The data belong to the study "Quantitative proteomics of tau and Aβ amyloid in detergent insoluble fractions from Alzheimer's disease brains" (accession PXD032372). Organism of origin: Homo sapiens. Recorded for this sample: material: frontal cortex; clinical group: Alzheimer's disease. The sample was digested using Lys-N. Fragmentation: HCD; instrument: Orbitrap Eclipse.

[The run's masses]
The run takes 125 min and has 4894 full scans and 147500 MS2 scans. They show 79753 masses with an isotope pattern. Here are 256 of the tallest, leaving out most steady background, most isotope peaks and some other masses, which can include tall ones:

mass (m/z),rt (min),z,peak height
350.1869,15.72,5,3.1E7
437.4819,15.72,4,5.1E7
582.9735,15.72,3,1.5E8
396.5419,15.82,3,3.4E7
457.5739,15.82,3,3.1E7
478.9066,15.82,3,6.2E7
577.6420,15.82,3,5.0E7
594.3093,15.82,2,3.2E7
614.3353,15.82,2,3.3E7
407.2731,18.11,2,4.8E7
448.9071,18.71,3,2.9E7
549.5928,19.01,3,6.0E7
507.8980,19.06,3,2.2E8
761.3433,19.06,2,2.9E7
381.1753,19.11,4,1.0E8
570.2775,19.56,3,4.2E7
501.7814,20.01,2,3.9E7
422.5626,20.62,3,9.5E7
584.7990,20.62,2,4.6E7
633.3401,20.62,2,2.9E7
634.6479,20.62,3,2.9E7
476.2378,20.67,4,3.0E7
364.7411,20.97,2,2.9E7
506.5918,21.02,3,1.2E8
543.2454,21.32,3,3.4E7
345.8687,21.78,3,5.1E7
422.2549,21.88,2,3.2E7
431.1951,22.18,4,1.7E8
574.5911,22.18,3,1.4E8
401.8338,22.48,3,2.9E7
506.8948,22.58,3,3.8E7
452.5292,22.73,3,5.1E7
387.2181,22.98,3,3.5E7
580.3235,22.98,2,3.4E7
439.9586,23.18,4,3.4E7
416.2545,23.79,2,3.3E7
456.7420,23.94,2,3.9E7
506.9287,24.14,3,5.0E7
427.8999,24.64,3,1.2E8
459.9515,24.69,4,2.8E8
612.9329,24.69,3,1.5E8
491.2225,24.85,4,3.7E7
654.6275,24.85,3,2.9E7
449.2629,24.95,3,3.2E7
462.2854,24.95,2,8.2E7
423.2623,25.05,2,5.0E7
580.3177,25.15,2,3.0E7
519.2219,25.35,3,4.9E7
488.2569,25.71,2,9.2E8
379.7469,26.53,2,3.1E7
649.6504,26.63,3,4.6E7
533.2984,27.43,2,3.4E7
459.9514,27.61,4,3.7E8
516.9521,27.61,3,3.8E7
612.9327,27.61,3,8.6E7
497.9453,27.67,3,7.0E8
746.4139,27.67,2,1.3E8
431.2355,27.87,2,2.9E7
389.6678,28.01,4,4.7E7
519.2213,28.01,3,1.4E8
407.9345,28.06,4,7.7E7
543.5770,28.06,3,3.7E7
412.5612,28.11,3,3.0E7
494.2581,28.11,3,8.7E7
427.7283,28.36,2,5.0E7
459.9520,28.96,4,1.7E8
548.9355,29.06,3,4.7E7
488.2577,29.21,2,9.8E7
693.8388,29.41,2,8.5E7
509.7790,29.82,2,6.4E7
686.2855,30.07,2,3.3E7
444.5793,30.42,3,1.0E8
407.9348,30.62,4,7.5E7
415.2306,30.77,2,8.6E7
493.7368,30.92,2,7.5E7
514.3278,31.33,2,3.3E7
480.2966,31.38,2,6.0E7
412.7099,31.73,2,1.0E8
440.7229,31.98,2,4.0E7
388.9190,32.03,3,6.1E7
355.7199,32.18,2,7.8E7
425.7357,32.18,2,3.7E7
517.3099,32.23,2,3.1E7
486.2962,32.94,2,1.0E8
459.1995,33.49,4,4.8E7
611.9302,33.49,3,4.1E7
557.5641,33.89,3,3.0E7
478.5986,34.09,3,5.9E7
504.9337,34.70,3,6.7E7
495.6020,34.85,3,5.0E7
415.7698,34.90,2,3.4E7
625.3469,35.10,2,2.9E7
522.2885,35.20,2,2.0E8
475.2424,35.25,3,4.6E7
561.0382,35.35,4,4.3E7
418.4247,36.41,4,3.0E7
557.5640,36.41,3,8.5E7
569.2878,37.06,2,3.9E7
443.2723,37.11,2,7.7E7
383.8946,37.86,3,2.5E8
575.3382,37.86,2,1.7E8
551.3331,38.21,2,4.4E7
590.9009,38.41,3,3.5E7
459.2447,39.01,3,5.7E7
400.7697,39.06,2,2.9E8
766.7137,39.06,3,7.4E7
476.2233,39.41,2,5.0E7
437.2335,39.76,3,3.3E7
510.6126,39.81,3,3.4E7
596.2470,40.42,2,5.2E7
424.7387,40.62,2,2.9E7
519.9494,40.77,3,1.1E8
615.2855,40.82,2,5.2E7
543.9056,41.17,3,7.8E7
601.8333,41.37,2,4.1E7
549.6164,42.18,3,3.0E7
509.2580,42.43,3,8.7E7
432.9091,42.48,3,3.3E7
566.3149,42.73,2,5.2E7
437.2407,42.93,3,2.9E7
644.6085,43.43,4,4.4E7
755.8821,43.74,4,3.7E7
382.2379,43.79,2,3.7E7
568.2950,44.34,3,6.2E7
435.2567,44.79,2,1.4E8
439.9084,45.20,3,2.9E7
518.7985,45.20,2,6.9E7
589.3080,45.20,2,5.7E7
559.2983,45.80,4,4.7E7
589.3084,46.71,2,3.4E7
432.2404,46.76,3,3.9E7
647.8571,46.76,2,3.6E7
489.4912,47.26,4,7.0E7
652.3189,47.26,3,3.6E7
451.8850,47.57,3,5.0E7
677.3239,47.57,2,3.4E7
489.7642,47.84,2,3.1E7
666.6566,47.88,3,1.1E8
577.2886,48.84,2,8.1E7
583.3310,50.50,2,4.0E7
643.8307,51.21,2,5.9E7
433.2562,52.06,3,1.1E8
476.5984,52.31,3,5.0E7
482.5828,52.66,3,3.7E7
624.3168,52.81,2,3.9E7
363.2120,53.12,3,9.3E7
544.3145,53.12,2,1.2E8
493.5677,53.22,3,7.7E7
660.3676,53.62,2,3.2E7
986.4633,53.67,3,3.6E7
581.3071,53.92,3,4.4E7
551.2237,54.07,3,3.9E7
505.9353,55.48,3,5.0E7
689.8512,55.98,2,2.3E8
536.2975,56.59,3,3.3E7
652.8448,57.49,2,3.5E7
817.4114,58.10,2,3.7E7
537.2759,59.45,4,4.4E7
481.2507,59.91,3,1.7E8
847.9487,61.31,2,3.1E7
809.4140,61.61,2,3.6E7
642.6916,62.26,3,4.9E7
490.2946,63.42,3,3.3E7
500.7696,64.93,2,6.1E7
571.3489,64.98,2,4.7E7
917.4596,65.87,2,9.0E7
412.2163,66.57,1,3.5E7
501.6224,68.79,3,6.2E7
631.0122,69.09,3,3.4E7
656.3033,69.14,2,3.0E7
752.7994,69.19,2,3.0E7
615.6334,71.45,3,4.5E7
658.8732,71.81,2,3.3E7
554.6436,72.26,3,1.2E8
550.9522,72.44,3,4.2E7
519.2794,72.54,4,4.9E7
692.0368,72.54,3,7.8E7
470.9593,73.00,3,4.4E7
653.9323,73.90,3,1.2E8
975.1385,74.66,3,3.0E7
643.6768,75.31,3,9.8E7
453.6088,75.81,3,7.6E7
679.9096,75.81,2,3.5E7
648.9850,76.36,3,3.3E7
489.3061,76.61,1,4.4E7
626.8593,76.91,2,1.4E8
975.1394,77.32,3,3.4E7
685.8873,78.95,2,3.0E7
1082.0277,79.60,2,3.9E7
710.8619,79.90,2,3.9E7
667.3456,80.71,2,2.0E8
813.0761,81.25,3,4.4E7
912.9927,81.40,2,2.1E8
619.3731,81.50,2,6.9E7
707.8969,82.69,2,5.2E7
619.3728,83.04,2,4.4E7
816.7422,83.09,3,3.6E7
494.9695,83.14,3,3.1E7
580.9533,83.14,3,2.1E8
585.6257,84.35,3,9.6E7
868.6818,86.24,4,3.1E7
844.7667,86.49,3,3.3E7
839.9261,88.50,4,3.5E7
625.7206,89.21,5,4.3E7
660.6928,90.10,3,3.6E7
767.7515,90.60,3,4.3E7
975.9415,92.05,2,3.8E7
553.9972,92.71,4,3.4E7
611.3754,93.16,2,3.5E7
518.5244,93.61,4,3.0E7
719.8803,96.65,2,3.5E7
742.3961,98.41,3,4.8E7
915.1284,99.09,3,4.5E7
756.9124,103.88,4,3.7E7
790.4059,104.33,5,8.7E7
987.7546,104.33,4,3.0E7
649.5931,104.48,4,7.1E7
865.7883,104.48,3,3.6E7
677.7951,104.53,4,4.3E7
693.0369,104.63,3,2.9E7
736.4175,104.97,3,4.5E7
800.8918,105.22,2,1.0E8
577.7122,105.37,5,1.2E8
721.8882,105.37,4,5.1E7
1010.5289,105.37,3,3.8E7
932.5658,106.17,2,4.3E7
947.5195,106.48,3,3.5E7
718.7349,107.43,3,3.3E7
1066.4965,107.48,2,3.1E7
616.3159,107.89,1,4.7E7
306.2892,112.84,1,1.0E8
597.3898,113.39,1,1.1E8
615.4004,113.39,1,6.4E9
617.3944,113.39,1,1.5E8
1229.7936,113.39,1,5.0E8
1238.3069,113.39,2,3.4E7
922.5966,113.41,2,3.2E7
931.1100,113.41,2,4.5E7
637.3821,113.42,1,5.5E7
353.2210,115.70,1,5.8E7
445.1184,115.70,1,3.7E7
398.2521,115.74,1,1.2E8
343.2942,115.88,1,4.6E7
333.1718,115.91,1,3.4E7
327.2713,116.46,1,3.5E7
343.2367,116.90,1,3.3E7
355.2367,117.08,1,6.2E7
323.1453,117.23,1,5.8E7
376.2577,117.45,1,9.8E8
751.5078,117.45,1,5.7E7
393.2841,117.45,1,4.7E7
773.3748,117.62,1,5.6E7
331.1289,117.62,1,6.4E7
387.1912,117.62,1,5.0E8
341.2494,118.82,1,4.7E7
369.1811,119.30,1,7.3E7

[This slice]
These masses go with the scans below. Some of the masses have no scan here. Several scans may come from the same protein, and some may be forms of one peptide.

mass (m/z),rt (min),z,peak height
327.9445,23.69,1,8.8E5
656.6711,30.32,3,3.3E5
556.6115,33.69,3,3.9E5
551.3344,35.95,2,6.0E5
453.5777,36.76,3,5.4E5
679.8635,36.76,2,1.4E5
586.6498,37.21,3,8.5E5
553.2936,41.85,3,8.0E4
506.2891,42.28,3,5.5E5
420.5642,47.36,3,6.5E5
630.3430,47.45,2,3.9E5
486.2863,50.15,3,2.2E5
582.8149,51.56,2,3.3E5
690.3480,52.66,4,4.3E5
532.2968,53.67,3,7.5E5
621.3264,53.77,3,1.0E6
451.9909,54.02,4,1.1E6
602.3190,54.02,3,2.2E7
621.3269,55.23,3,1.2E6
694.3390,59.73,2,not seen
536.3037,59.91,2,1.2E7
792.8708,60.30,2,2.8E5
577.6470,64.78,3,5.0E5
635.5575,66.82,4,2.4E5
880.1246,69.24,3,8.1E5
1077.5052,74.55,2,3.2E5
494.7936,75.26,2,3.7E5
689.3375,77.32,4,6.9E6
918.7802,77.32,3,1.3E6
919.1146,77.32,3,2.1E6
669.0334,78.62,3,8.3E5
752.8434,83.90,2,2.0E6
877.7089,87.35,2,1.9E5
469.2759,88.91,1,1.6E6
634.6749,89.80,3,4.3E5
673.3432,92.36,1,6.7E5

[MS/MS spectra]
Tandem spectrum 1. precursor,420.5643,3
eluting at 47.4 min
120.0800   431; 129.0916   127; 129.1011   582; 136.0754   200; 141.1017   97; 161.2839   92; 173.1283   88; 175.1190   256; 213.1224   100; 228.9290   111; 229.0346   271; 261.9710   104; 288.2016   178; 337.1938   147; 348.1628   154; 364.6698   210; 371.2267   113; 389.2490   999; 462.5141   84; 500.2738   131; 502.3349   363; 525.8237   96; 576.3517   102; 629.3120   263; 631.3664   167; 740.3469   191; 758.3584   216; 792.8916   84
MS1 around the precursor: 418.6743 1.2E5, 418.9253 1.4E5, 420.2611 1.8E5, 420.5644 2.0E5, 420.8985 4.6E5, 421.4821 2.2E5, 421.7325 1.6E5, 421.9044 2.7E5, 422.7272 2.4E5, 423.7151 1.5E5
What each peak is:
m/z 175.12: y1
m/z 288.20: y2
m/z 371.23: b3
m/z 389.25: y3
m/z 500.27: b4
m/z 502.33: y4
m/z 629.31: b5
m/z 631.37: y5
m/z 740.35: b6-H2O
m/z 758.36: b6
Call: KELEEEITLR 99%
From: Rho-associated protein kinase 2 (ROCK2, O75116)

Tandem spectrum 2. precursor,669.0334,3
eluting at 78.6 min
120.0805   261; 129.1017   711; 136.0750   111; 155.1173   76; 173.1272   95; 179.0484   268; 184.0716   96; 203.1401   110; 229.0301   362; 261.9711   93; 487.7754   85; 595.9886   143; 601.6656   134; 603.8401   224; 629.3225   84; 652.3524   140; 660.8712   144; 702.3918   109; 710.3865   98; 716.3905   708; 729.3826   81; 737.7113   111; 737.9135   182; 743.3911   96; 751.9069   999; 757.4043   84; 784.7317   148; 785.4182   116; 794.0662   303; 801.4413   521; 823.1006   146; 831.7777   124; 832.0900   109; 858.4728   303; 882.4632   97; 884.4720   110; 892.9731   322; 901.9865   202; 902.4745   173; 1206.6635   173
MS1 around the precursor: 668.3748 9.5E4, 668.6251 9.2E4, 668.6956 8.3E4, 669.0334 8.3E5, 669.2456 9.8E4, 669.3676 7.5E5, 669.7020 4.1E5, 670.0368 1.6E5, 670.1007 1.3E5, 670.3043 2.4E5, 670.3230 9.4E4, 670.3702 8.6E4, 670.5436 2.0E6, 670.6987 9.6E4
What each peak is:
m/z 120.08: Imm-F
m/z 203.14: y2
m/z 603.84: b11²⁺
m/z 629.32: b6-NH3
m/z 652.35: b12²⁺
m/z 702.39: y7
m/z 716.39: b13²⁺
m/z 743.39: b14-NH3²⁺
m/z 751.91: b14²⁺
m/z 801.44: b15²⁺
m/z 858.47: b16²⁺
m/z 892.97: b17-H2O²⁺
m/z 901.99: b17²⁺
m/z 1206.66: b11
Call: KALTTMGFRLSPQAVNSIA 90%
From: Sorcin (SRI, P30626)

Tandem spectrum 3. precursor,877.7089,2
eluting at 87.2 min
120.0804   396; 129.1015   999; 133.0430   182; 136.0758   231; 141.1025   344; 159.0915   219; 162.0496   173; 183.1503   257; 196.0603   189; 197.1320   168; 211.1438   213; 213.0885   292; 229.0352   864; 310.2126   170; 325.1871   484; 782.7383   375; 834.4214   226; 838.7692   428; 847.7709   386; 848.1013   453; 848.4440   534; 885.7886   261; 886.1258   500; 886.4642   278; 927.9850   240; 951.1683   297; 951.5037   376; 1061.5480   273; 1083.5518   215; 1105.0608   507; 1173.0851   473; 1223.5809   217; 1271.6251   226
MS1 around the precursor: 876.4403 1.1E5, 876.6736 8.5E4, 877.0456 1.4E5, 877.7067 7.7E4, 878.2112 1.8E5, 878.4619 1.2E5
What each peak is: nothing assigned
Call: unknown

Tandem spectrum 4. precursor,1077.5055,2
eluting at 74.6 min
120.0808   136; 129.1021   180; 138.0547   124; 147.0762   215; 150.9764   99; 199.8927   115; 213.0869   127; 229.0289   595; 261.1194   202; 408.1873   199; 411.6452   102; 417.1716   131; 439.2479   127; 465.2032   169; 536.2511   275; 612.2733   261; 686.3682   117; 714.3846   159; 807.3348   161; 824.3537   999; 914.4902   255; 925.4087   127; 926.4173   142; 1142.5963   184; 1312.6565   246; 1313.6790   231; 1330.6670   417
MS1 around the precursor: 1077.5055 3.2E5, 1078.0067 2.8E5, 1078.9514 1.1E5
What each peak is:
m/z 120.08: Imm-F
m/z 147.08: y1
m/z 213.09: int(PD)
m/z 261.12: y3
m/z 408.19: y4
m/z 417.17: int(NNST)
m/z 465.20: y5
m/z 612.27: y6
m/z 714.38: b8
m/z 807.33: y8-NH3
m/z 824.35: y8
m/z 914.49: b10
m/z 925.41: y9
m/z 926.42: y9+i
m/z 1142.60: b12
m/z 1312.66: b14-H2O
m/z 1330.67: b14
Call: KIGGDAATTVNNSTPDFGFGGQ 90%
From: Far upstream element-binding protein 2 (KHSRP, Q92945)

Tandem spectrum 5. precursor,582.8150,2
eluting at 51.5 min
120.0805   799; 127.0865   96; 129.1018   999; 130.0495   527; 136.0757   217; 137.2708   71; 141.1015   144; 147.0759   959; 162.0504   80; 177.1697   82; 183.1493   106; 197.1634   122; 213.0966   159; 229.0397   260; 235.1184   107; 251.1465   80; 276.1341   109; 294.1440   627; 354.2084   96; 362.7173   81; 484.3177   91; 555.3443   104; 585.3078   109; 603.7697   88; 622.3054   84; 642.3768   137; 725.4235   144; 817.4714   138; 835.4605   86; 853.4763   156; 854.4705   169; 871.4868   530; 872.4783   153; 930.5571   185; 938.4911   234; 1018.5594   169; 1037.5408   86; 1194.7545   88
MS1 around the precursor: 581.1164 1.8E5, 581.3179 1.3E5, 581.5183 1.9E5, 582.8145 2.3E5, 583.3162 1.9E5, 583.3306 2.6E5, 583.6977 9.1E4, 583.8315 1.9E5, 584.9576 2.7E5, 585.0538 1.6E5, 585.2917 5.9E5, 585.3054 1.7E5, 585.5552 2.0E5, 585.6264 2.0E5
What each peak is:
m/z 120.08: Imm-F
m/z 130.05: y1-NH3
m/z 147.08: y1
m/z 276.13: y2-H2O
m/z 294.14: y2
m/z 484.32: b4
m/z 555.34: b5
m/z 642.38: b6
m/z 725.42: b7-H2O
m/z 853.48: b8-H2O
m/z 854.47: b8-NH3
m/z 871.49: b8
m/z 1018.56: b9
Call: KLLEASTQFQ 99%
From: Solute carrier family 12 member 2 (SLC12A2, P55011)

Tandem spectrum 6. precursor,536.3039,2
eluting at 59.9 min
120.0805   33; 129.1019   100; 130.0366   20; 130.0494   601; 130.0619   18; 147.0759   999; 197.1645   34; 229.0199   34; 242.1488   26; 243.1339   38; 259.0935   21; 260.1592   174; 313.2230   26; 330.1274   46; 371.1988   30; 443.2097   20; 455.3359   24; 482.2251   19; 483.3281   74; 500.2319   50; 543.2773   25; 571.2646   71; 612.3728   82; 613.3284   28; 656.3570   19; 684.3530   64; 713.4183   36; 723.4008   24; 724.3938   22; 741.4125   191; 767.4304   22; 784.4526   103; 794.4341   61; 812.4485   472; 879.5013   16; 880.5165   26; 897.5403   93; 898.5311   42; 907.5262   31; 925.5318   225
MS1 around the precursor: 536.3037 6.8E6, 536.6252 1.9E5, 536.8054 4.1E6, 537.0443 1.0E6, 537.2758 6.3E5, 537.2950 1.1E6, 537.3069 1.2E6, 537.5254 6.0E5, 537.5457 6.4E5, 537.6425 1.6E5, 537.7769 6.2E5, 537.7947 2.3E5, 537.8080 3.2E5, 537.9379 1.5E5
What each peak is:
m/z 130.05: y1-NH3
m/z 147.08: y1
m/z 242.15: y2-H2O
m/z 243.13: y2-NH3
m/z 259.09: int(EE)
m/z 260.16: y2
m/z 313.22: b3
m/z 330.13: int(EEA)
m/z 443.21: y4-NH3
m/z 455.34: a5
m/z 483.33: b5
m/z 571.26: y5-H2O
m/z 612.37: b6
m/z 684.35: y6-H2O
m/z 713.42: a7
m/z 723.40: b7-H2O
m/z 741.41: b7
m/z 784.45: a8
m/z 794.43: b8-H2O
m/z 812.45: b8
m/z 897.54: a9
m/z 907.53: b9-H2O
m/z 925.53: b9
Call: KLAGLEEALQ 99%

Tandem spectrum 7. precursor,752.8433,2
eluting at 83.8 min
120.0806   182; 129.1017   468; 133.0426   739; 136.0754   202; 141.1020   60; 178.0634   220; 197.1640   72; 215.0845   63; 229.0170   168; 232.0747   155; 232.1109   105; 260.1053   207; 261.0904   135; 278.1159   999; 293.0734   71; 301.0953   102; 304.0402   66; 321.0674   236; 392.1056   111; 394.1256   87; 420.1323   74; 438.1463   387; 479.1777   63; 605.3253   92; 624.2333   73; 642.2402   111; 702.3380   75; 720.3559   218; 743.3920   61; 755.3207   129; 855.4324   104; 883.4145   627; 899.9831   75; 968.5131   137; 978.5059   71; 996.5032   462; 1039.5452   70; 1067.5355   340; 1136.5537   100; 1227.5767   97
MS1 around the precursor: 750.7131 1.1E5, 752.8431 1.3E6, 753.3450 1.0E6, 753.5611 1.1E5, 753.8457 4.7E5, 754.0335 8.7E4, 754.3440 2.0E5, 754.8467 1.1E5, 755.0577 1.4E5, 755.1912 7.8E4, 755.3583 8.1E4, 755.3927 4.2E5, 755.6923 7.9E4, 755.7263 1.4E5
What each peak is:
m/z 120.08: Imm-F
m/z 133.04: Imm-C(cam)
m/z 136.08: Imm-Y
m/z 232.07: int(AC(cam))
m/z 260.11: y2-H2O
m/z 278.12: y2
m/z 293.07: int(C(cam)C(cam)-CO)
m/z 321.07: int(C(cam)C(cam))
m/z 392.11: int(AC(cam)C(cam))
m/z 394.13: int(DDY)
m/z 420.13: y3-H2O
m/z 438.15: y3
m/z 479.18: int(TFDD)
m/z 605.33: b5
m/z 702.34: b6-H2O
m/z 720.36: b6
m/z 883.41: b7
m/z 978.51: b8-H2O
m/z 996.50: b8
m/z 1039.55: a9
m/z 1067.54: b9
m/z 1227.58: b10
Call: KITFDDYIAC(cam)C(cam)V 99%
From: Sorcin (SRI, P30626)

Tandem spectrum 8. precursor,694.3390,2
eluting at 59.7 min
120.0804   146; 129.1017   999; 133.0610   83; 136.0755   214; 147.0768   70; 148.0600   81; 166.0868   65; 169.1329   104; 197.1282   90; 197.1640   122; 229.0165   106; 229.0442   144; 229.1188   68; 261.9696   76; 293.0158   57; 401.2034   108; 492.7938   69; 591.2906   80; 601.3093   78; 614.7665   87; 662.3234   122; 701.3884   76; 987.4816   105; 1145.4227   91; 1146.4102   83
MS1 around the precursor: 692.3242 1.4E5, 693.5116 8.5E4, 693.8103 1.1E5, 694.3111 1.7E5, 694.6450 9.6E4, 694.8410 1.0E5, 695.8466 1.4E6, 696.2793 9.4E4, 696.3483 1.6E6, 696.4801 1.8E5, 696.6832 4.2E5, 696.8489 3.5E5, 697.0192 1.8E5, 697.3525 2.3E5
What each peak is:
m/z 120.08: Imm-F
m/z 148.06: y1
m/z 401.20: y4
m/z 662.32: b5
m/z 987.48: b8
Call: KEQEFPVEPVGE 90%
From: Rho-associated protein kinase 2 (ROCK2, O75116)

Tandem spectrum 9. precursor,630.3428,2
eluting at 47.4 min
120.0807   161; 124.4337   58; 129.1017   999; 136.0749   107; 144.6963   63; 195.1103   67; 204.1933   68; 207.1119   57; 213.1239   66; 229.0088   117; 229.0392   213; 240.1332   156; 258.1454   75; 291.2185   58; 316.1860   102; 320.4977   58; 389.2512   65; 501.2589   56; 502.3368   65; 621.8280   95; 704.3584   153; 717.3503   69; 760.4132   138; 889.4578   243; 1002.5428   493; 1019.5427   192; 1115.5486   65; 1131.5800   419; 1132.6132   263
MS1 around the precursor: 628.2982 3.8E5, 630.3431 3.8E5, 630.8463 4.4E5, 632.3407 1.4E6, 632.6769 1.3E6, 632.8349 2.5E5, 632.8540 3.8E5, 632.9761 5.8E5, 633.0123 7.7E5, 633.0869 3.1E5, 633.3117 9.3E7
What each peak is:
m/z 240.13: b2-H2O
m/z 258.15: b2
m/z 316.19: y5²⁺
m/z 389.25: y3
m/z 502.34: y4
m/z 621.83: parent-NH3²⁺
m/z 760.41: y6
m/z 889.46: y7
m/z 1002.54: y8
m/z 1131.58: y9
Call: KELEEEITLR 99%
From: Rho-associated protein kinase 2 (ROCK2, O75116)

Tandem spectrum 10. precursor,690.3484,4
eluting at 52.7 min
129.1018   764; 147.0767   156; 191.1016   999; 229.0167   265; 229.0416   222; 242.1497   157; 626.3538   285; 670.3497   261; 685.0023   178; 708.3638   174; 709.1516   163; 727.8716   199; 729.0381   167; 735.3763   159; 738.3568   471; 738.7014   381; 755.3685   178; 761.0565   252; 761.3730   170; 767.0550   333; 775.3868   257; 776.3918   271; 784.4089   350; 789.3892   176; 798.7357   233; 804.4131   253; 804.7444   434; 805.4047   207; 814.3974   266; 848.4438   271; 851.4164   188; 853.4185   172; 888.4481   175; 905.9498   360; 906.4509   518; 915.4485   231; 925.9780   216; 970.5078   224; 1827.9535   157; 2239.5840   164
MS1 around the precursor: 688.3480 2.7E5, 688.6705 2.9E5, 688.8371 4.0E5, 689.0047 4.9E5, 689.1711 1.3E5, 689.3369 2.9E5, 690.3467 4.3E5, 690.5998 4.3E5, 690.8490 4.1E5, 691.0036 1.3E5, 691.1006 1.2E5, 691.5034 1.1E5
What each peak is:
m/z 191.10: y2
m/z 626.35: b5
m/z 670.35: b11²⁺
m/z 685.00: b17³⁺
m/z 727.87: b12²⁺
m/z 738.36: b18³⁺
m/z 784.41: b13²⁺
m/z 848.44: b14²⁺
m/z 905.95: b15²⁺
m/z 906.45: b15²⁺+i
Call: KQIQQLESNNRDLQDKNC(cam)LLETA 90%
From: Rho-associated protein kinase 2 (ROCK2, O75116)

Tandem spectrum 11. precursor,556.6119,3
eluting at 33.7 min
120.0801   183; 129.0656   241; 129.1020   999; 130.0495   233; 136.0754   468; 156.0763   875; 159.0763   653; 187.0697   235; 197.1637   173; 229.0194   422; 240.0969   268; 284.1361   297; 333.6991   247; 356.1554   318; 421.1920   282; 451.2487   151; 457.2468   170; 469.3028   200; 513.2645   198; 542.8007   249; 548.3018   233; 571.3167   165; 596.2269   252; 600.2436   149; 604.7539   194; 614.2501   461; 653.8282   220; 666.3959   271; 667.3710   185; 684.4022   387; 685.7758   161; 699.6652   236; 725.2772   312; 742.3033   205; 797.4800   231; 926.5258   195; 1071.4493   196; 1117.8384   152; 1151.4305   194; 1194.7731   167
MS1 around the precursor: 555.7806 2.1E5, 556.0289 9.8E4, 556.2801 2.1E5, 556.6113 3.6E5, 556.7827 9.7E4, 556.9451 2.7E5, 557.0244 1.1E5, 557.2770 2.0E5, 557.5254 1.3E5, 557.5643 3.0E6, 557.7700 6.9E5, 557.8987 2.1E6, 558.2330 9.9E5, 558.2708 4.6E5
What each peak is:
m/z 156.08: y1
m/z 333.70: b6-H2O²⁺
m/z 356.16: y3
m/z 596.23: y5-H2O
m/z 614.25: y5
m/z 666.40: b6-H2O
m/z 667.37: b6-NH3
m/z 684.40: b6
m/z 725.28: y6-NH3
m/z 742.30: y6
m/z 797.48: b7
m/z 926.53: b8
m/z 1071.45: y9
Call: KVIQQSLEQEEAEH 99%
From: Rho-associated protein kinase 2 (ROCK2, O75116)

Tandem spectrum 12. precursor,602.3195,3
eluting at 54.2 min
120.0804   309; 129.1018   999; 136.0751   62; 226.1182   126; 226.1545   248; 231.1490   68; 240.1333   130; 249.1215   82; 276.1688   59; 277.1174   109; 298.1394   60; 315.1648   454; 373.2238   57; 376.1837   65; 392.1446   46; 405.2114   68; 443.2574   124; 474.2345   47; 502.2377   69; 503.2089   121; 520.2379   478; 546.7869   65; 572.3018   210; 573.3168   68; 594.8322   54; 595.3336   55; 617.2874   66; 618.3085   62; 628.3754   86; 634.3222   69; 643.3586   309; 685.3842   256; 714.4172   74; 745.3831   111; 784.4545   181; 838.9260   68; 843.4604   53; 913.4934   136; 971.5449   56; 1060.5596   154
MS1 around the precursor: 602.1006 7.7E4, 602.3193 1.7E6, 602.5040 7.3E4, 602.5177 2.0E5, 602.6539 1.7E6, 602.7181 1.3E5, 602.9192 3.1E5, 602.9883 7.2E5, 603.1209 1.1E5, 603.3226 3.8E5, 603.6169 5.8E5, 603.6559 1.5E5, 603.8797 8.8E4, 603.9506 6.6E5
What each peak is:
m/z 120.08: Imm-F
m/z 226.12: int(PQ)
m/z 226.15: int(PK)
m/z 249.12: int(FE-CO)
m/z 276.17: b2
m/z 277.12: int(FE)
m/z 298.14: y3-NH3
m/z 315.16: y3
m/z 373.22: int(PKF)
m/z 376.18: int(FEV)
m/z 392.14: int(FED)
m/z 405.21: b3
m/z 443.26: y4
m/z 503.21: b4-NH3
m/z 520.24: b4
m/z 572.30: y5
m/z 594.83: y10²⁺
m/z 595.33: y10²⁺+i
m/z 617.29: b5
m/z 643.36: y11²⁺
m/z 685.38: y6
m/z 714.42: int(PKFEVI)
m/z 745.38: b6
m/z 784.45: y7
m/z 838.93: y14²⁺
m/z 913.49: y8
m/z 1060.56: y9
Call: KFEDPKFEVIEKPQA 99%
From: ATP synthase peripheral stalk subunit F6, mitochondrial (ATP5PF, P18859)

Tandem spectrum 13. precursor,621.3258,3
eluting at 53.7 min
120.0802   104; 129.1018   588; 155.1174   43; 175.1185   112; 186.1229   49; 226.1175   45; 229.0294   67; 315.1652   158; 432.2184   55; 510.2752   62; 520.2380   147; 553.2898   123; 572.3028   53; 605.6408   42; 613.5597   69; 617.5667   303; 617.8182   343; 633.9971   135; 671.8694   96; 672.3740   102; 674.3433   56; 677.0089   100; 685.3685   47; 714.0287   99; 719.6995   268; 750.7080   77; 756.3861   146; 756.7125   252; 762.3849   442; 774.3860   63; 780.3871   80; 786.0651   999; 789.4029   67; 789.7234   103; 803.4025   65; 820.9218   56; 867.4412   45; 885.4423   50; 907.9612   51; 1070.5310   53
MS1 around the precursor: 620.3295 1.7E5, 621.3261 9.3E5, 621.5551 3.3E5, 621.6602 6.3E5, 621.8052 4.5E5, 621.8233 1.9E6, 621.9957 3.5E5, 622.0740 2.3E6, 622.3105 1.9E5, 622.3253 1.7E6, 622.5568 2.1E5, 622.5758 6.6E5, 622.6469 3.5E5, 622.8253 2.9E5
What each peak is:
m/z 120.08: Imm-F
m/z 315.17: y3
m/z 520.24: b4
m/z 572.30: y5
m/z 671.87: y11²⁺
m/z 672.37: y11²⁺+i
m/z 867.44: y14²⁺
Call: KFEDPKFE(cam)VIEKPQA 20%; else KFEDPK(cam)FEVIEKPQA 15%
Positional isomers that this scan does not fully resolve.
From: ATP synthase peripheral stalk subunit F6, mitochondrial (ATP5PF, P18859), if the peptide is right

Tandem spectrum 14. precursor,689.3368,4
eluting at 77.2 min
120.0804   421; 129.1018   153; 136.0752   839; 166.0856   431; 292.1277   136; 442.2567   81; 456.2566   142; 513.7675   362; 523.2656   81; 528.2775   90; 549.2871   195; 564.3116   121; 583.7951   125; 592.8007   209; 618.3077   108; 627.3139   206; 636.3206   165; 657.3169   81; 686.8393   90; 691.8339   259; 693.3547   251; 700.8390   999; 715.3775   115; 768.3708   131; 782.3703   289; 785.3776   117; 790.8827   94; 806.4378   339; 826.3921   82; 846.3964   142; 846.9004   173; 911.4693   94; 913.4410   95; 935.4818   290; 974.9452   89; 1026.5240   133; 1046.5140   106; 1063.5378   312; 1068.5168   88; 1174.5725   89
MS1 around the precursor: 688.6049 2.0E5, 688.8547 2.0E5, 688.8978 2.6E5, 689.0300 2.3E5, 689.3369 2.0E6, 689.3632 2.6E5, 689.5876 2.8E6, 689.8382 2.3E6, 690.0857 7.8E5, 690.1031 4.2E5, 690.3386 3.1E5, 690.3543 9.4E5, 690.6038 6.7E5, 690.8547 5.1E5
What each peak is:
m/z 120.08: Imm-F
m/z 136.08: Imm-Y
m/z 166.09: y1
m/z 292.13: int(YQ)
m/z 456.26: b9²⁺
m/z 513.77: b10²⁺
m/z 523.27: y8-H2O²⁺
m/z 528.28: int(ELER)
m/z 549.29: b11²⁺
m/z 564.31: y4
m/z 583.80: b12-H2O²⁺
m/z 592.80: b12²⁺
m/z 627.31: b13-H2O²⁺
m/z 636.32: b13²⁺
m/z 657.32: y23⁴⁺
m/z 691.83: b14-H2O²⁺
m/z 693.35: y5
m/z 700.84: b14²⁺
m/z 715.38: b7
m/z 782.37: b15²⁺
m/z 806.44: y6
m/z 846.40: b16²⁺
m/z 846.90: b16²⁺+i
m/z 935.48: y7
m/z 974.95: b18²⁺
m/z 1026.52: b10
m/z 1046.51: y8-NH3
m/z 1063.54: y8
m/z 1174.57: y9-NH3
Call: KRQTSGGPVDASSEYQQELERELF 99%
From: ATP synthase peripheral stalk subunit F6, mitochondrial (ATP5PF, P18859)

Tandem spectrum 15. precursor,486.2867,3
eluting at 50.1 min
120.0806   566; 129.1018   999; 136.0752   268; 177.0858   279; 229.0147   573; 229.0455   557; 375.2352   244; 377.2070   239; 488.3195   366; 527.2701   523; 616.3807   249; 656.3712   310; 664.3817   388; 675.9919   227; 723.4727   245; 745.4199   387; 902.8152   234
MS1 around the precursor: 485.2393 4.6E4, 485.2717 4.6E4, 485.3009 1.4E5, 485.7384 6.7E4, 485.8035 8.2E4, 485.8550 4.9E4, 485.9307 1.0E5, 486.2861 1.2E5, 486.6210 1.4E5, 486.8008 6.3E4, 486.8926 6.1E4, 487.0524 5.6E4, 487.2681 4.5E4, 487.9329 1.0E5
What each peak is:
m/z 375.24: y3
m/z 488.32: y4
m/z 616.38: y5
m/z 656.37: y11-NH3²⁺
m/z 745.42: y6
Call: KLKDVQEQLSRL 90%
From: Rho-associated protein kinase 2 (ROCK2, O75116)

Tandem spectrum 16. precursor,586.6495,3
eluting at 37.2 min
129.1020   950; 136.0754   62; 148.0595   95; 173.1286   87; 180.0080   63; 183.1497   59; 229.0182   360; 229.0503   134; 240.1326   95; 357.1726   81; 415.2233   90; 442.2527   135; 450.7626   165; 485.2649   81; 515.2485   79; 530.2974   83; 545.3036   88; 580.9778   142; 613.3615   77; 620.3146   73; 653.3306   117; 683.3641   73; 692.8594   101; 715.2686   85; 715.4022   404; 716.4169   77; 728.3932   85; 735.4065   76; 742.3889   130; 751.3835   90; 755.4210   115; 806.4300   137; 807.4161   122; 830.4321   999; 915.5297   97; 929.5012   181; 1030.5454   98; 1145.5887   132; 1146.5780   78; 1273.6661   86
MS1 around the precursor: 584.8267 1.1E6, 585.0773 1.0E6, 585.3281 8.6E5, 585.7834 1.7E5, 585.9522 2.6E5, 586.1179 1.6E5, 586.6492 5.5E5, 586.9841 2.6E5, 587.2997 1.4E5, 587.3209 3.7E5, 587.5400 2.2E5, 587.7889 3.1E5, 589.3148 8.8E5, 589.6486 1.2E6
What each peak is:
m/z 148.06: y1
m/z 240.13: b2-NH3
m/z 357.17: int(QEV)
m/z 415.22: b7²⁺
m/z 485.26: b4
m/z 580.98: parent-NH3³⁺
m/z 613.36: b5
m/z 692.86: b12²⁺
m/z 715.40: y6
m/z 728.39: b6
m/z 742.39: y13-H2O²⁺
m/z 751.38: y13²⁺
m/z 830.43: y7
m/z 929.50: y8
m/z 1030.55: y9
m/z 1145.59: y10
m/z 1273.67: y11
Call: KQEVKDTVDGQRILE 99%
From: GRIP1-associated protein 1 (GRIPAP1, Q4V328)

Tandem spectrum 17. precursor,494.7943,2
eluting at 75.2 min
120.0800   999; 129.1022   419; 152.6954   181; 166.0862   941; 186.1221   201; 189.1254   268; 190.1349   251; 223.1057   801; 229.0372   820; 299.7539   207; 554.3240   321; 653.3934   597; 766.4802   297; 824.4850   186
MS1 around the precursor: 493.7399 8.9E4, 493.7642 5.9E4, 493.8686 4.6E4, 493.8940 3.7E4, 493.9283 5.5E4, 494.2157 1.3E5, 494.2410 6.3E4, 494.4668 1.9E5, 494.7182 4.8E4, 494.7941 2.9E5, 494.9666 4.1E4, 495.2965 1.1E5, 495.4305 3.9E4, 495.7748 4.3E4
What each peak is:
m/z 120.08: Imm-F
m/z 166.09: y1
m/z 223.11: y2
m/z 554.32: b5
m/z 653.39: b6
m/z 766.48: b7
Call: KPNTLVLGF 99%
From: Solute carrier family 12 member 2 (SLC12A2, P55011) (or a close relative)

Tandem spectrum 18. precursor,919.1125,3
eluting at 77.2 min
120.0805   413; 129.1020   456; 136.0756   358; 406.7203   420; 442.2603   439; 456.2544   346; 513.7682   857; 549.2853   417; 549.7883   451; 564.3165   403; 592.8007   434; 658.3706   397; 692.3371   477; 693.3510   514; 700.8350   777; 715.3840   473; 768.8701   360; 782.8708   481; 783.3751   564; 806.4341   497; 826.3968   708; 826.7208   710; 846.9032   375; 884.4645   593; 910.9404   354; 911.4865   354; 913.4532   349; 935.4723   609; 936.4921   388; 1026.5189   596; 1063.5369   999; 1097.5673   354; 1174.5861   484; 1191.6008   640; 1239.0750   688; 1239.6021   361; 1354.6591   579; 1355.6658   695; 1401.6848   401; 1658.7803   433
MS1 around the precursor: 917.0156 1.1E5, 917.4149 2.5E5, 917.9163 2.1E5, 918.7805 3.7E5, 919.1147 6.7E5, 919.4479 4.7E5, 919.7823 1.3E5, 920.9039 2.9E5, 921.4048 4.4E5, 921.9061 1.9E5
What each peak is:
m/z 120.08: Imm-F
m/z 136.08: Imm-Y
m/z 406.72: b8²⁺
m/z 456.25: b9²⁺
m/z 513.77: b10²⁺
m/z 549.29: b11²⁺
m/z 549.79: b11²⁺+i
m/z 564.32: y4
m/z 592.80: b12²⁺
m/z 658.37: b6
m/z 692.34: b14-NH3²⁺
m/z 693.35: y5
m/z 700.84: b14²⁺
m/z 715.38: b7
m/z 806.43: y6
m/z 935.47: y7
m/z 1026.52: b10
m/z 1063.54: y8
m/z 1097.57: b11
m/z 1174.59: y9-NH3
m/z 1191.60: y9
m/z 1354.66: y10
m/z 1355.67: y10+i
Call: KRQTSGGPVDASSEYQQELERELF isolated at M+1 90%
From: ATP synthase peripheral stalk subunit F6, mitochondrial (ATP5PF, P18859)

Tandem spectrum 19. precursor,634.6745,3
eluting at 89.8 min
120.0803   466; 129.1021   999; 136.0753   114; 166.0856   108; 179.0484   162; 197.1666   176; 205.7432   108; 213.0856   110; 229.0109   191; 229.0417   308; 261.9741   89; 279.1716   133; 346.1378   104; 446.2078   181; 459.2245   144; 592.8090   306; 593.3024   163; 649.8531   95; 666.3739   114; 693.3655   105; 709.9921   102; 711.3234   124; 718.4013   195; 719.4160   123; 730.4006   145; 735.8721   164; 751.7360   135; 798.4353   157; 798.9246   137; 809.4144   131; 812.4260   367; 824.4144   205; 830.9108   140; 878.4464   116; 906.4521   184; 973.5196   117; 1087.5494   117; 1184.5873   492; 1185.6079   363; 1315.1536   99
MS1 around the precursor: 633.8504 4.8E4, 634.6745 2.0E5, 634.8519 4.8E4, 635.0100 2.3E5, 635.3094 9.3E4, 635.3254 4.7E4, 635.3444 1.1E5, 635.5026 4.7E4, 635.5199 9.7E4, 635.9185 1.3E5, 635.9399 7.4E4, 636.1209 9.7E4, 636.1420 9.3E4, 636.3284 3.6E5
What each peak is:
m/z 120.08: Imm-F
m/z 166.09: y1
m/z 279.17: y2
m/z 592.81: y10²⁺
m/z 693.37: b12²⁺
m/z 718.40: b6
m/z 730.40: y6
m/z 798.44: b7-NH3
m/z 812.43: b14²⁺
m/z 830.91: y14²⁺
m/z 878.45: y15-H2O²⁺
m/z 1087.55: y9
m/z 1184.59: y10
Call: KIEFSLPDLEGRTHIF 90%
From: 26S proteasome regulatory subunit 7 (PSMC2, P35998)

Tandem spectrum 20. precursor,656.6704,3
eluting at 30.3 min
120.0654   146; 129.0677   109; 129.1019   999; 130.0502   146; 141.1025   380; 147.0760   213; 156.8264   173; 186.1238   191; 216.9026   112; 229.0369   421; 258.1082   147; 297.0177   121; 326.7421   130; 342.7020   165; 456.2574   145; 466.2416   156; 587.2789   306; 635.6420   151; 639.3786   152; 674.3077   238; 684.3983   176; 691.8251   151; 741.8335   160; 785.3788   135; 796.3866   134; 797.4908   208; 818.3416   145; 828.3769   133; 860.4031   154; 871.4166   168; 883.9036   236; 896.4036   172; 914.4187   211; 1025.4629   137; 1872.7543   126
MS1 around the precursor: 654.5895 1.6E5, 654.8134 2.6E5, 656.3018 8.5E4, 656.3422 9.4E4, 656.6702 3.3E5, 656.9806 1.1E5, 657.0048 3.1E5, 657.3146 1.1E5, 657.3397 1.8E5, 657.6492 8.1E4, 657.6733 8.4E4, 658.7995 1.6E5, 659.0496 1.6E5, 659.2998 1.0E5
Compared with scan 11, this peptide measures about 300.18 Da heavier. Shared peaks include that scan's b6 and b7. Shifted by that mass: that scan's y1 to 456.26 (y4 here), y5 to 914.42 (y8 here).
What each peak is:
m/z 120.07: y1
m/z 342.70: b6²⁺
m/z 456.26: y4
m/z 466.24: int(AEHK)
m/z 684.40: b6
m/z 741.83: y13-NH3²⁺
m/z 785.38: y7
m/z 797.49: b7
m/z 896.40: y8-H2O
m/z 914.42: y8
m/z 1025.46: y9-NH3
Call: KVIQQSLEQEEAEHKAT 90%
From: Rho-associated protein kinase 2 (ROCK2, O75116)

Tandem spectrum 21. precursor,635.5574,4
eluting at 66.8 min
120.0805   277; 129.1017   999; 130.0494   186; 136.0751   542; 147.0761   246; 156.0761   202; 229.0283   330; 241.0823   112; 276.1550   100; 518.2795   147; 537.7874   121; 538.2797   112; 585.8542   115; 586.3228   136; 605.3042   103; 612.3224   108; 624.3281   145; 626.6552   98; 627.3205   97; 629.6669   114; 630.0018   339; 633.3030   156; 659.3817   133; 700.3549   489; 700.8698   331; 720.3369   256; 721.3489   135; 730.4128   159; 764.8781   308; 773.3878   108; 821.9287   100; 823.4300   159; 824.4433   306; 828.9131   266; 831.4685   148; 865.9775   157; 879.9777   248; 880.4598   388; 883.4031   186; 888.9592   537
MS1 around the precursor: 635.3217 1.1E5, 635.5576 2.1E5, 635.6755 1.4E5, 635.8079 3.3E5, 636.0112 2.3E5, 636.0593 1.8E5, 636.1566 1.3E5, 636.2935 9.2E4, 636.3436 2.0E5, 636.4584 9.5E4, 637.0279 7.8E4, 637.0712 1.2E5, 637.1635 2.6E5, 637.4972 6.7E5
What each peak is:
m/z 130.05: y1-H2O
m/z 136.08: Imm-Y
m/z 276.16: y2
m/z 518.28: y4
m/z 627.32: b12-NH3²⁺
m/z 633.30: y5
m/z 700.35: b13²⁺
m/z 720.34: y6
m/z 764.88: b14²⁺
m/z 828.91: b15²⁺
m/z 883.40: y7
Call: KADSEQLARSIAEEQYSDLEKE 90%
From: Rho-associated protein kinase 2 (ROCK2, O75116)

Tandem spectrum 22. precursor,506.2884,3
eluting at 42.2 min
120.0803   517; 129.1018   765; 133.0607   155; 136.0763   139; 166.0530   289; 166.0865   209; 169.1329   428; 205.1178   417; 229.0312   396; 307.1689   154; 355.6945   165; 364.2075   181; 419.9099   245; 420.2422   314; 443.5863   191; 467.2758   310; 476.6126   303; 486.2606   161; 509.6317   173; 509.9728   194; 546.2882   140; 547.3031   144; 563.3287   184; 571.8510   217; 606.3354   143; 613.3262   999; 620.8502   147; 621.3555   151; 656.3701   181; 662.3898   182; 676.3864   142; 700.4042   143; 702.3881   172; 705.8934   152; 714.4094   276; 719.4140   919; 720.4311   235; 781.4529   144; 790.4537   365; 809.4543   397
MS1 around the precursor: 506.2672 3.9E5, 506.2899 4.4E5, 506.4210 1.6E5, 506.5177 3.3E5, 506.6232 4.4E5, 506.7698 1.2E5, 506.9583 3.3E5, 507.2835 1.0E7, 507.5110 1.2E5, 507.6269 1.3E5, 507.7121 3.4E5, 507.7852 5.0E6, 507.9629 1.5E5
What each peak is:
m/z 120.08: Imm-F
m/z 129.10: b2²⁺
m/z 166.09: y1
m/z 355.69: b6-NH3²⁺
m/z 364.21: b6²⁺
m/z 547.30: b10-NH3²⁺
m/z 563.33: y4
m/z 662.39: y5
m/z 676.39: b12²⁺
m/z 702.39: y6-NH3
m/z 719.41: y6
m/z 790.45: y7
Call: KKIQNDAGVRIQF 99%
From: Far upstream element-binding protein 2 (KHSRP, Q92945) (or a close relative)

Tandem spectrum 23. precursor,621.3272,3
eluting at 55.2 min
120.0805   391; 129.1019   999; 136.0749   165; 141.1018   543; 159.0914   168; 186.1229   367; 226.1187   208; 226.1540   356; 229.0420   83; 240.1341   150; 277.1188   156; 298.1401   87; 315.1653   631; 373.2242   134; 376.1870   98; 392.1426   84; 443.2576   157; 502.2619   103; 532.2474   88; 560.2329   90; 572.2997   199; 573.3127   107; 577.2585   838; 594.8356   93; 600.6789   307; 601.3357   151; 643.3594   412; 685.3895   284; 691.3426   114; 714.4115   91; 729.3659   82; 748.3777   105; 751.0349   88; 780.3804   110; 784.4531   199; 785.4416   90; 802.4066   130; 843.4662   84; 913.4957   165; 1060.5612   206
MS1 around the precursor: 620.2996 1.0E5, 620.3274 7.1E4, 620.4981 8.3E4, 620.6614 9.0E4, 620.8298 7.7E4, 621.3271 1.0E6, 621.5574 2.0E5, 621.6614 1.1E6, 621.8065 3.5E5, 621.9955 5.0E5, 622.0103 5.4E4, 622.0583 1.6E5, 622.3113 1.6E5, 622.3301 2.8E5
Relative to scan 12, this peptide measures about 57.02 Da heavier. Shared peaks include that scan's y4, y5, y6, y7, y8, y9, y10²⁺ and y11²⁺. Shifted by that mass: that scan's b4 to 577.26, b6 to 802.41.
What each peak is:
m/z 120.08: Imm-F
m/z 186.12: b1
m/z 226.12: int(PQ)
m/z 226.15: int(PK)
m/z 277.12: int(FE)
m/z 298.14: y3-NH3
m/z 315.17: y3
m/z 373.22: int(PKF)
m/z 376.19: int(FEV)
m/z 392.14: int(FED)
m/z 443.26: y4
m/z 502.26: int(PKFE)
m/z 560.23: b4-NH3
m/z 572.30: y5
m/z 577.26: b4
m/z 594.84: y10²⁺
m/z 601.34: int(PKFEV)
m/z 643.36: y11²⁺
m/z 685.39: y6
m/z 714.41: int(PKFEVI)
m/z 784.45: y7
m/z 802.41: b6
m/z 913.50: y8
m/z 1060.56: y9
Call: (cam)-KFEDPKFEVIEKPQA 60%; else K(cam)FEDPKFEVIEKPQA 10%; else KFED(cam)PKFEVIEKPQA 10%; else KFE(cam)DPKFEVIEKPQA 10%
Positional isomers that this scan does not fully resolve.
From: ATP synthase peripheral stalk subunit F6, mitochondrial (ATP5PF, P18859)

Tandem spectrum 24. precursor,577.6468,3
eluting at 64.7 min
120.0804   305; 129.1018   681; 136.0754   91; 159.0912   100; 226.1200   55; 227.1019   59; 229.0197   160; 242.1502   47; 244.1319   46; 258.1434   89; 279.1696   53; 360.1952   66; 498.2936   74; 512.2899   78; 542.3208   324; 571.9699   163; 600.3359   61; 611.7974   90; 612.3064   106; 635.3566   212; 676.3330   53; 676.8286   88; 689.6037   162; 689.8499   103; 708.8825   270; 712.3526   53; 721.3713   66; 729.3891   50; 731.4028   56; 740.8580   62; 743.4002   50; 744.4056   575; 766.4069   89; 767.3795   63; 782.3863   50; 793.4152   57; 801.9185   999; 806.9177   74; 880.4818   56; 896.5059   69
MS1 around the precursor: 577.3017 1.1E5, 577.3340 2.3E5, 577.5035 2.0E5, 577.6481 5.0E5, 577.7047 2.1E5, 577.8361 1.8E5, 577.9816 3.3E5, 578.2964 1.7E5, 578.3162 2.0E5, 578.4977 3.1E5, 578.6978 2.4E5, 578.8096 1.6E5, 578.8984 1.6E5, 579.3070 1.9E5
What each peak is:
m/z 120.08: Imm-F
m/z 226.12: b2-H2O
m/z 227.10: b2-NH3
m/z 242.15: int(QI)
m/z 244.13: b2
m/z 498.29: y9-NH3²⁺
m/z 542.32: y10²⁺
m/z 571.97: parent-NH3³⁺
m/z 635.36: y12²⁺
m/z 708.88: y13²⁺
m/z 729.39: b13²⁺
m/z 744.41: y14²⁺
m/z 793.42: y15-NH3²⁺
m/z 801.92: y15²⁺
m/z 896.51: y8-NH3
Call: KDAFADAVQRARQIAA 90%
From: Far upstream element-binding protein 2 (KHSRP, Q92945)

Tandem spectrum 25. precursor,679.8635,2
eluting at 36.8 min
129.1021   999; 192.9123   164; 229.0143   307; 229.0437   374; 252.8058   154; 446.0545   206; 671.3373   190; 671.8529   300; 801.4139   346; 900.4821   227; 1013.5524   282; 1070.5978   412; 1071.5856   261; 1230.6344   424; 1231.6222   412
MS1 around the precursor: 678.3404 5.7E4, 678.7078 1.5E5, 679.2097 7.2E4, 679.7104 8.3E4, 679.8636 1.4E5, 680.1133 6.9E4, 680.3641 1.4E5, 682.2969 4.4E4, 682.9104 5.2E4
What each peak is:
m/z 801.41: y8
m/z 900.48: y9
m/z 1070.60: y11
m/z 1230.63: y12
Call: KC(cam)GLVIGRGGENV 90%
From: Far upstream element-binding protein 2 (KHSRP, Q92945)

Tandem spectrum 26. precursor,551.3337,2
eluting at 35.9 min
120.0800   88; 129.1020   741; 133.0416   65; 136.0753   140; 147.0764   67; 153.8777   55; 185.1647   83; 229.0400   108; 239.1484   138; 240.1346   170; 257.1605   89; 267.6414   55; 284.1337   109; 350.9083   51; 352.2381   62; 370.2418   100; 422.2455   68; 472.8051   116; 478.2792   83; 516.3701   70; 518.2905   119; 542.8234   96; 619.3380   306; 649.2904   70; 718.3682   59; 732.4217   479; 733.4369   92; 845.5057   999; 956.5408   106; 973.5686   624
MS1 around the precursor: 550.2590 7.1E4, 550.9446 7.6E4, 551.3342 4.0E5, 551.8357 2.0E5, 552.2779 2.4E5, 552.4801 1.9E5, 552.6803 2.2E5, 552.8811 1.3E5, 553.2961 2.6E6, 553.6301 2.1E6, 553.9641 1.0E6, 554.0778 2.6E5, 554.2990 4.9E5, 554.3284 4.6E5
What each peak is:
m/z 239.15: b2-H2O
m/z 240.13: b2-NH3
m/z 257.16: b2
m/z 370.24: b3
m/z 478.28: y8-H2O²⁺
m/z 518.29: y4
m/z 542.82: parent-NH3²⁺
m/z 619.34: y5
m/z 732.42: y6
m/z 845.51: y7
m/z 956.54: y8-NH3
m/z 973.57: y8
Call: KQLLTERTL 99%
From: Rho-associated protein kinase 2 (ROCK2, O75116)

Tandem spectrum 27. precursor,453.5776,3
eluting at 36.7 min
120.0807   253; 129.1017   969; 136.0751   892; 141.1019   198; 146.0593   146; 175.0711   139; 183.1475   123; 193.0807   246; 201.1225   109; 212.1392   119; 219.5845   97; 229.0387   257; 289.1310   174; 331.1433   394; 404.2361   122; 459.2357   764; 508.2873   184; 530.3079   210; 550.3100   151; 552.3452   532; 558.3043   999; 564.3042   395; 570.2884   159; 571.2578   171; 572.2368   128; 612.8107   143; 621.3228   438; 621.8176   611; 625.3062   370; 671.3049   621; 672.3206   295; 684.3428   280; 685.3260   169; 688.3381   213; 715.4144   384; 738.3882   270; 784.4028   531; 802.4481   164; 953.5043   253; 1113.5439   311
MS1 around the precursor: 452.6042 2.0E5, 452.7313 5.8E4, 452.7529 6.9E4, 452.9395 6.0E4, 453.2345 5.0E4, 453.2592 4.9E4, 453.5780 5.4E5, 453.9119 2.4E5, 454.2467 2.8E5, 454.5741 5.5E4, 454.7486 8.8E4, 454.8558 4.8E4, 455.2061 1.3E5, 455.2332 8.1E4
What each peak is:
m/z 289.13: b2
m/z 331.14: int(C(cam)GL)
m/z 459.24: b4
m/z 530.31: a5
m/z 558.30: b5
m/z 564.30: b11²⁺
m/z 612.81: b12-NH3²⁺
m/z 621.32: b12²⁺
m/z 671.30: y7-NH3
m/z 688.34: y7
m/z 784.40: y8-NH3
Call: KC(cam)GLVIGRGGENV 99%
From: Far upstream element-binding protein 2 (KHSRP, Q92945)

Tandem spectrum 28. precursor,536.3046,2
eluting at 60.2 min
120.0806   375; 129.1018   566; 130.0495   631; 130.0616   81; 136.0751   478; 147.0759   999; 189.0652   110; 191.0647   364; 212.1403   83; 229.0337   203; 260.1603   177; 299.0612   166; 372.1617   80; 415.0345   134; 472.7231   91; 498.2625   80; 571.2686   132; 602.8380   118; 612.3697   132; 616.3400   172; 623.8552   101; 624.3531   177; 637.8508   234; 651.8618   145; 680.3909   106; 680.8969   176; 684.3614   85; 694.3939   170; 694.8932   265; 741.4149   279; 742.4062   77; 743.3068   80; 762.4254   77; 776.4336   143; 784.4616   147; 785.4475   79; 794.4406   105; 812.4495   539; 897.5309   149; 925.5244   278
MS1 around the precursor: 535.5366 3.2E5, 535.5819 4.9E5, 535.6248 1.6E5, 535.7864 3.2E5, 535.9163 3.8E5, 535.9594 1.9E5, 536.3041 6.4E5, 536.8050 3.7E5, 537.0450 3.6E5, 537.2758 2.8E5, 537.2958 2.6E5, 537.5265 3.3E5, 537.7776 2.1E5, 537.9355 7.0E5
The same precursor as scan 6 and at about the same time. Recurring here: scan 6's b6, b7, b8, b9, y1 and y2.
What each peak is:
m/z 130.05: y1-NH3
m/z 147.08: y1
m/z 260.16: y2
m/z 571.27: y5-H2O
m/z 612.37: b6
m/z 684.36: y6-H2O
m/z 741.41: b7
m/z 794.44: b8-H2O
m/z 812.45: b8
m/z 925.52: b9
Call: KLAGLEEALQ 90%

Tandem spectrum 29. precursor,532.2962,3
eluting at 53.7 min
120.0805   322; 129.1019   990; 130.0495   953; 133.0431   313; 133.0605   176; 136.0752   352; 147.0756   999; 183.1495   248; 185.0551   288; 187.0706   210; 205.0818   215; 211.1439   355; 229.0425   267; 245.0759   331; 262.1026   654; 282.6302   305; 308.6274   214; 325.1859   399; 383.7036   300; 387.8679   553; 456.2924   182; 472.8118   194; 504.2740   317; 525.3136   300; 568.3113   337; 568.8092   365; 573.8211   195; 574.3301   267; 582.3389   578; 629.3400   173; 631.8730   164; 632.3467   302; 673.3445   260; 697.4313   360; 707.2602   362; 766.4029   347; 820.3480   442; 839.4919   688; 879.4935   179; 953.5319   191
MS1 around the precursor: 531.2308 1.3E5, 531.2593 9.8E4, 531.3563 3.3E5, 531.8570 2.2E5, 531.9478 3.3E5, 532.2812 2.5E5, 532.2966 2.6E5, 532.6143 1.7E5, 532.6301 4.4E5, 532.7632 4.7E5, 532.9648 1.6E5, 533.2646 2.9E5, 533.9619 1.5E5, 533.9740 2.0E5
What each peak is:
m/z 130.05: y1-NH3
m/z 147.08: y1
m/z 245.08: y2-NH3
m/z 262.10: y2
m/z 325.19: int(PLN)
m/z 525.31: b10²⁺
m/z 573.82: b11-NH3²⁺
m/z 582.34: b11²⁺
m/z 631.87: b12²⁺
m/z 839.49: b8
Call: KESKGPIVPLNVADQ 90%
From: Solute carrier family 12 member 2 (SLC12A2, P55011)

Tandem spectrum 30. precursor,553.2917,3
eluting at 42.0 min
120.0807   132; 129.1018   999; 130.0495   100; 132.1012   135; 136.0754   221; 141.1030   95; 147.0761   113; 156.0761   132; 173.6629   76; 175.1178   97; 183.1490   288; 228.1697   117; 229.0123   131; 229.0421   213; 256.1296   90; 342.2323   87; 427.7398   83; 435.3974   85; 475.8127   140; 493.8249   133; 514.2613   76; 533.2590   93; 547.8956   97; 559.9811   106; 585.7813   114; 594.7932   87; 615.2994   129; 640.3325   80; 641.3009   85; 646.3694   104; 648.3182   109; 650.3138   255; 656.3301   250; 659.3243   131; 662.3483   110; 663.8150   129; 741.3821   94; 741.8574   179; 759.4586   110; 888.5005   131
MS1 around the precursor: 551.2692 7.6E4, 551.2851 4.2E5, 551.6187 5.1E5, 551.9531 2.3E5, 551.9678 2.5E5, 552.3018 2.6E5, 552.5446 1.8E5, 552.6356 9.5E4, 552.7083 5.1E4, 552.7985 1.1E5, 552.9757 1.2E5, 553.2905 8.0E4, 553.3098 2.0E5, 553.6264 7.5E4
What each peak is:
m/z 132.10: y1
m/z 228.17: b2
m/z 342.23: y3
m/z 585.78: b11-H2O²⁺
m/z 594.79: b11²⁺
m/z 615.30: b5
m/z 650.31: b12-NH3²⁺
Call: KVEEEDGKTATQPLL 90%
From: Solute carrier family 12 member 2 (SLC12A2, P55011)

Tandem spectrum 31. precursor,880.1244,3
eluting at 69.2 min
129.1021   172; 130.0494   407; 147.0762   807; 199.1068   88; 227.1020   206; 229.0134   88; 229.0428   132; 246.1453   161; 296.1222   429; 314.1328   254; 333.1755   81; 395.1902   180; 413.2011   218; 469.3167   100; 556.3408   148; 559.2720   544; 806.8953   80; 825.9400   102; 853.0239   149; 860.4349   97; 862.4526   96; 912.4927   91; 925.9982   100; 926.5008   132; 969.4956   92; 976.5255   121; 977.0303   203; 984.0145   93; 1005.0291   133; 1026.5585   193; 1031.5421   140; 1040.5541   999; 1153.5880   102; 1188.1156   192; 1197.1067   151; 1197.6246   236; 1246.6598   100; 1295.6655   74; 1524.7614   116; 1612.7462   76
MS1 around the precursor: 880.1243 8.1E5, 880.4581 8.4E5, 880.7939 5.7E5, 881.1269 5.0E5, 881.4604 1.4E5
What each peak is:
m/z 130.05: y1-NH3
m/z 147.08: y1
m/z 199.11: int(PE-CO)
m/z 227.10: int(PE)
m/z 246.15: y2
m/z 296.12: int(PES-H2O)
m/z 314.13: int(PES)
m/z 333.18: y3
m/z 413.20: int(ISPD)
m/z 469.32: b4
m/z 556.34: b5
m/z 559.27: y5
m/z 825.94: b16²⁺
m/z 912.49: b9
m/z 926.00: b18²⁺
m/z 926.50: b18²⁺+i
m/z 969.50: b10
m/z 976.53: b19²⁺
m/z 977.03: b19²⁺+i
m/z 1005.03: b20²⁺
m/z 1031.54: b21-H2O²⁺
m/z 1040.55: b21²⁺
m/z 1153.59: b23²⁺
m/z 1188.12: b24-H2O²⁺
m/z 1197.11: b24²⁺
m/z 1246.66: b25²⁺
Call: KVQISPDSGGLPERSVSLTGAPESVQ 90%
From: Far upstream element-binding protein 2 (KHSRP, Q92945)

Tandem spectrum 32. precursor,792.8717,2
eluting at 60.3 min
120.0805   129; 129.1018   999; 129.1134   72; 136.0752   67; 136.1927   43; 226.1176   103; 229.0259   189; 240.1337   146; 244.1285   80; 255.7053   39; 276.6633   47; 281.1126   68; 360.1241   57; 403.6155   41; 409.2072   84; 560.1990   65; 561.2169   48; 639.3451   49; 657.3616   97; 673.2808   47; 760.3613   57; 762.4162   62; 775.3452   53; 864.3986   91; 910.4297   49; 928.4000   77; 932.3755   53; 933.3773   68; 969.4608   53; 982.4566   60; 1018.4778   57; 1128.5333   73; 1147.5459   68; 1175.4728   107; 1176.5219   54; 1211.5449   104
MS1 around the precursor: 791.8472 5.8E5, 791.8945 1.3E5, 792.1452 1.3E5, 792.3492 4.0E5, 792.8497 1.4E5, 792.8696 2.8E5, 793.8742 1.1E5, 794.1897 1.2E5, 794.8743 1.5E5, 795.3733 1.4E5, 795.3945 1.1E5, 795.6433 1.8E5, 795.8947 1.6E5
What each peak is: nothing assigned
Call: no reliable match

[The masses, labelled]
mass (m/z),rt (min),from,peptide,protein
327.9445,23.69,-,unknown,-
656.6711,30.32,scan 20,KVIQQSLEQEEAEHKAT,ROCK2
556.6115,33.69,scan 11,KVIQQSLEQEEAEH,ROCK2
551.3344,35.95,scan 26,KQLLTERTL,ROCK2
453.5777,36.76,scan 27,KC(cam)GLVIGRGGENV,KHSRP
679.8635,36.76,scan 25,KC(cam)GLVIGRGGENV,KHSRP
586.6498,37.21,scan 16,KQEVKDTVDGQRILE,GRIPAP1
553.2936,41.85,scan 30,KVEEEDGKTATQPLL,SLC12A2
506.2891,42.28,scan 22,KKIQNDAGVRIQF,KHSRP (or a close relative)
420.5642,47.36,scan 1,KELEEEITLR,ROCK2
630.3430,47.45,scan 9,KELEEEITLR,ROCK2
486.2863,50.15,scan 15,KLKDVQEQLSRL,ROCK2
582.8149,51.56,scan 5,KLLEASTQFQ,SLC12A2
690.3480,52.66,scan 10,KQIQQLESNNRDLQDKNC(cam)LLETA,ROCK2
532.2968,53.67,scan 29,KESKGPIVPLNVADQ,SLC12A2
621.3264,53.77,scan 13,KFEDPKFE(cam)VIEKPQA (only a guess),"ATP5PF, if the peptide is right"
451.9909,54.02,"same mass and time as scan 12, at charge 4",KFEDPKFEVIEKPQA,ATP5PF
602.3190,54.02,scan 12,KFEDPKFEVIEKPQA,ATP5PF
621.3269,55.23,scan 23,(cam)-KFEDPKFEVIEKPQA (site uncertain),ATP5PF
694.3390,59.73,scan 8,KEQEFPVEPVGE,ROCK2
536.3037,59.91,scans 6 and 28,KLAGLEEALQ,-
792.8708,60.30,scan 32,unknown,-
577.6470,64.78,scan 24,KDAFADAVQRARQIAA,KHSRP
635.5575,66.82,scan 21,KADSEQLARSIAEEQYSDLEKE,ROCK2
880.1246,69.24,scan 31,KVQISPDSGGLPERSVSLTGAPESVQ,KHSRP
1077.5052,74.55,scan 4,KIGGDAATTVNNSTPDFGFGGQ,KHSRP
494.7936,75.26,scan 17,KPNTLVLGF,SLC12A2 (or a close relative)
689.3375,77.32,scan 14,KRQTSGGPVDASSEYQQELERELF,ATP5PF
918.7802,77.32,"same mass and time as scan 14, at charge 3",KRQTSGGPVDASSEYQQELERELF,ATP5PF
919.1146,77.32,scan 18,KRQTSGGPVDASSEYQQELERELF isolated at M+1,ATP5PF
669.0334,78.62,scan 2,KALTTMGFRLSPQAVNSIA,SRI
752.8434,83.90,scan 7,KITFDDYIAC(cam)C(cam)V,SRI
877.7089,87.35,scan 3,unknown,-
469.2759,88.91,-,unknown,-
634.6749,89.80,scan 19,KIEFSLPDLEGRTHIF,PSMC2
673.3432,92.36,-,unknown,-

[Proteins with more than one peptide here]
- Scans 1, 8, 9, 10, 11, 15, 20, 21 and 26: 8 peptides of Rho-associated protein kinase 2 (ROCK2, O75116). These scans cover residues 482-491, 590-612, 695-711, 921-942, 995-1006, 1022-1030 and 1240-1251 of its 1388 residues.
- Scans 2 and 7: 2 peptides of Sorcin (SRI, P30626). These scans cover residues 127-145 and 153-164 of its 198 residues.
- Scans 4, 22, 24, 25, 27 and 31: 5 peptides of Far upstream element-binding protein 2 (KHSRP, Q92945). These scans cover residues 71-108, 177-202, 346-358 and 435-447 of its 711 residues. 1 of the peptides could also come from a close relative.
- Scans 5, 17, 29 and 30: 4 peptides of Solute carrier family 12 member 2 (SLC12A2, P55011). These scans cover residues 880-888, 976-990 and 992-1016 of its 1212 residues. 1 of the peptides could also come from a close relative.
- Scans 12, 14, 18 and 23: 2 peptides of ATP synthase peripheral stalk subunit F6, mitochondrial (ATP5PF, P18859). These scans cover residues 53-76 and 94-108 of its 108 residues. Scan 13 may belong here too.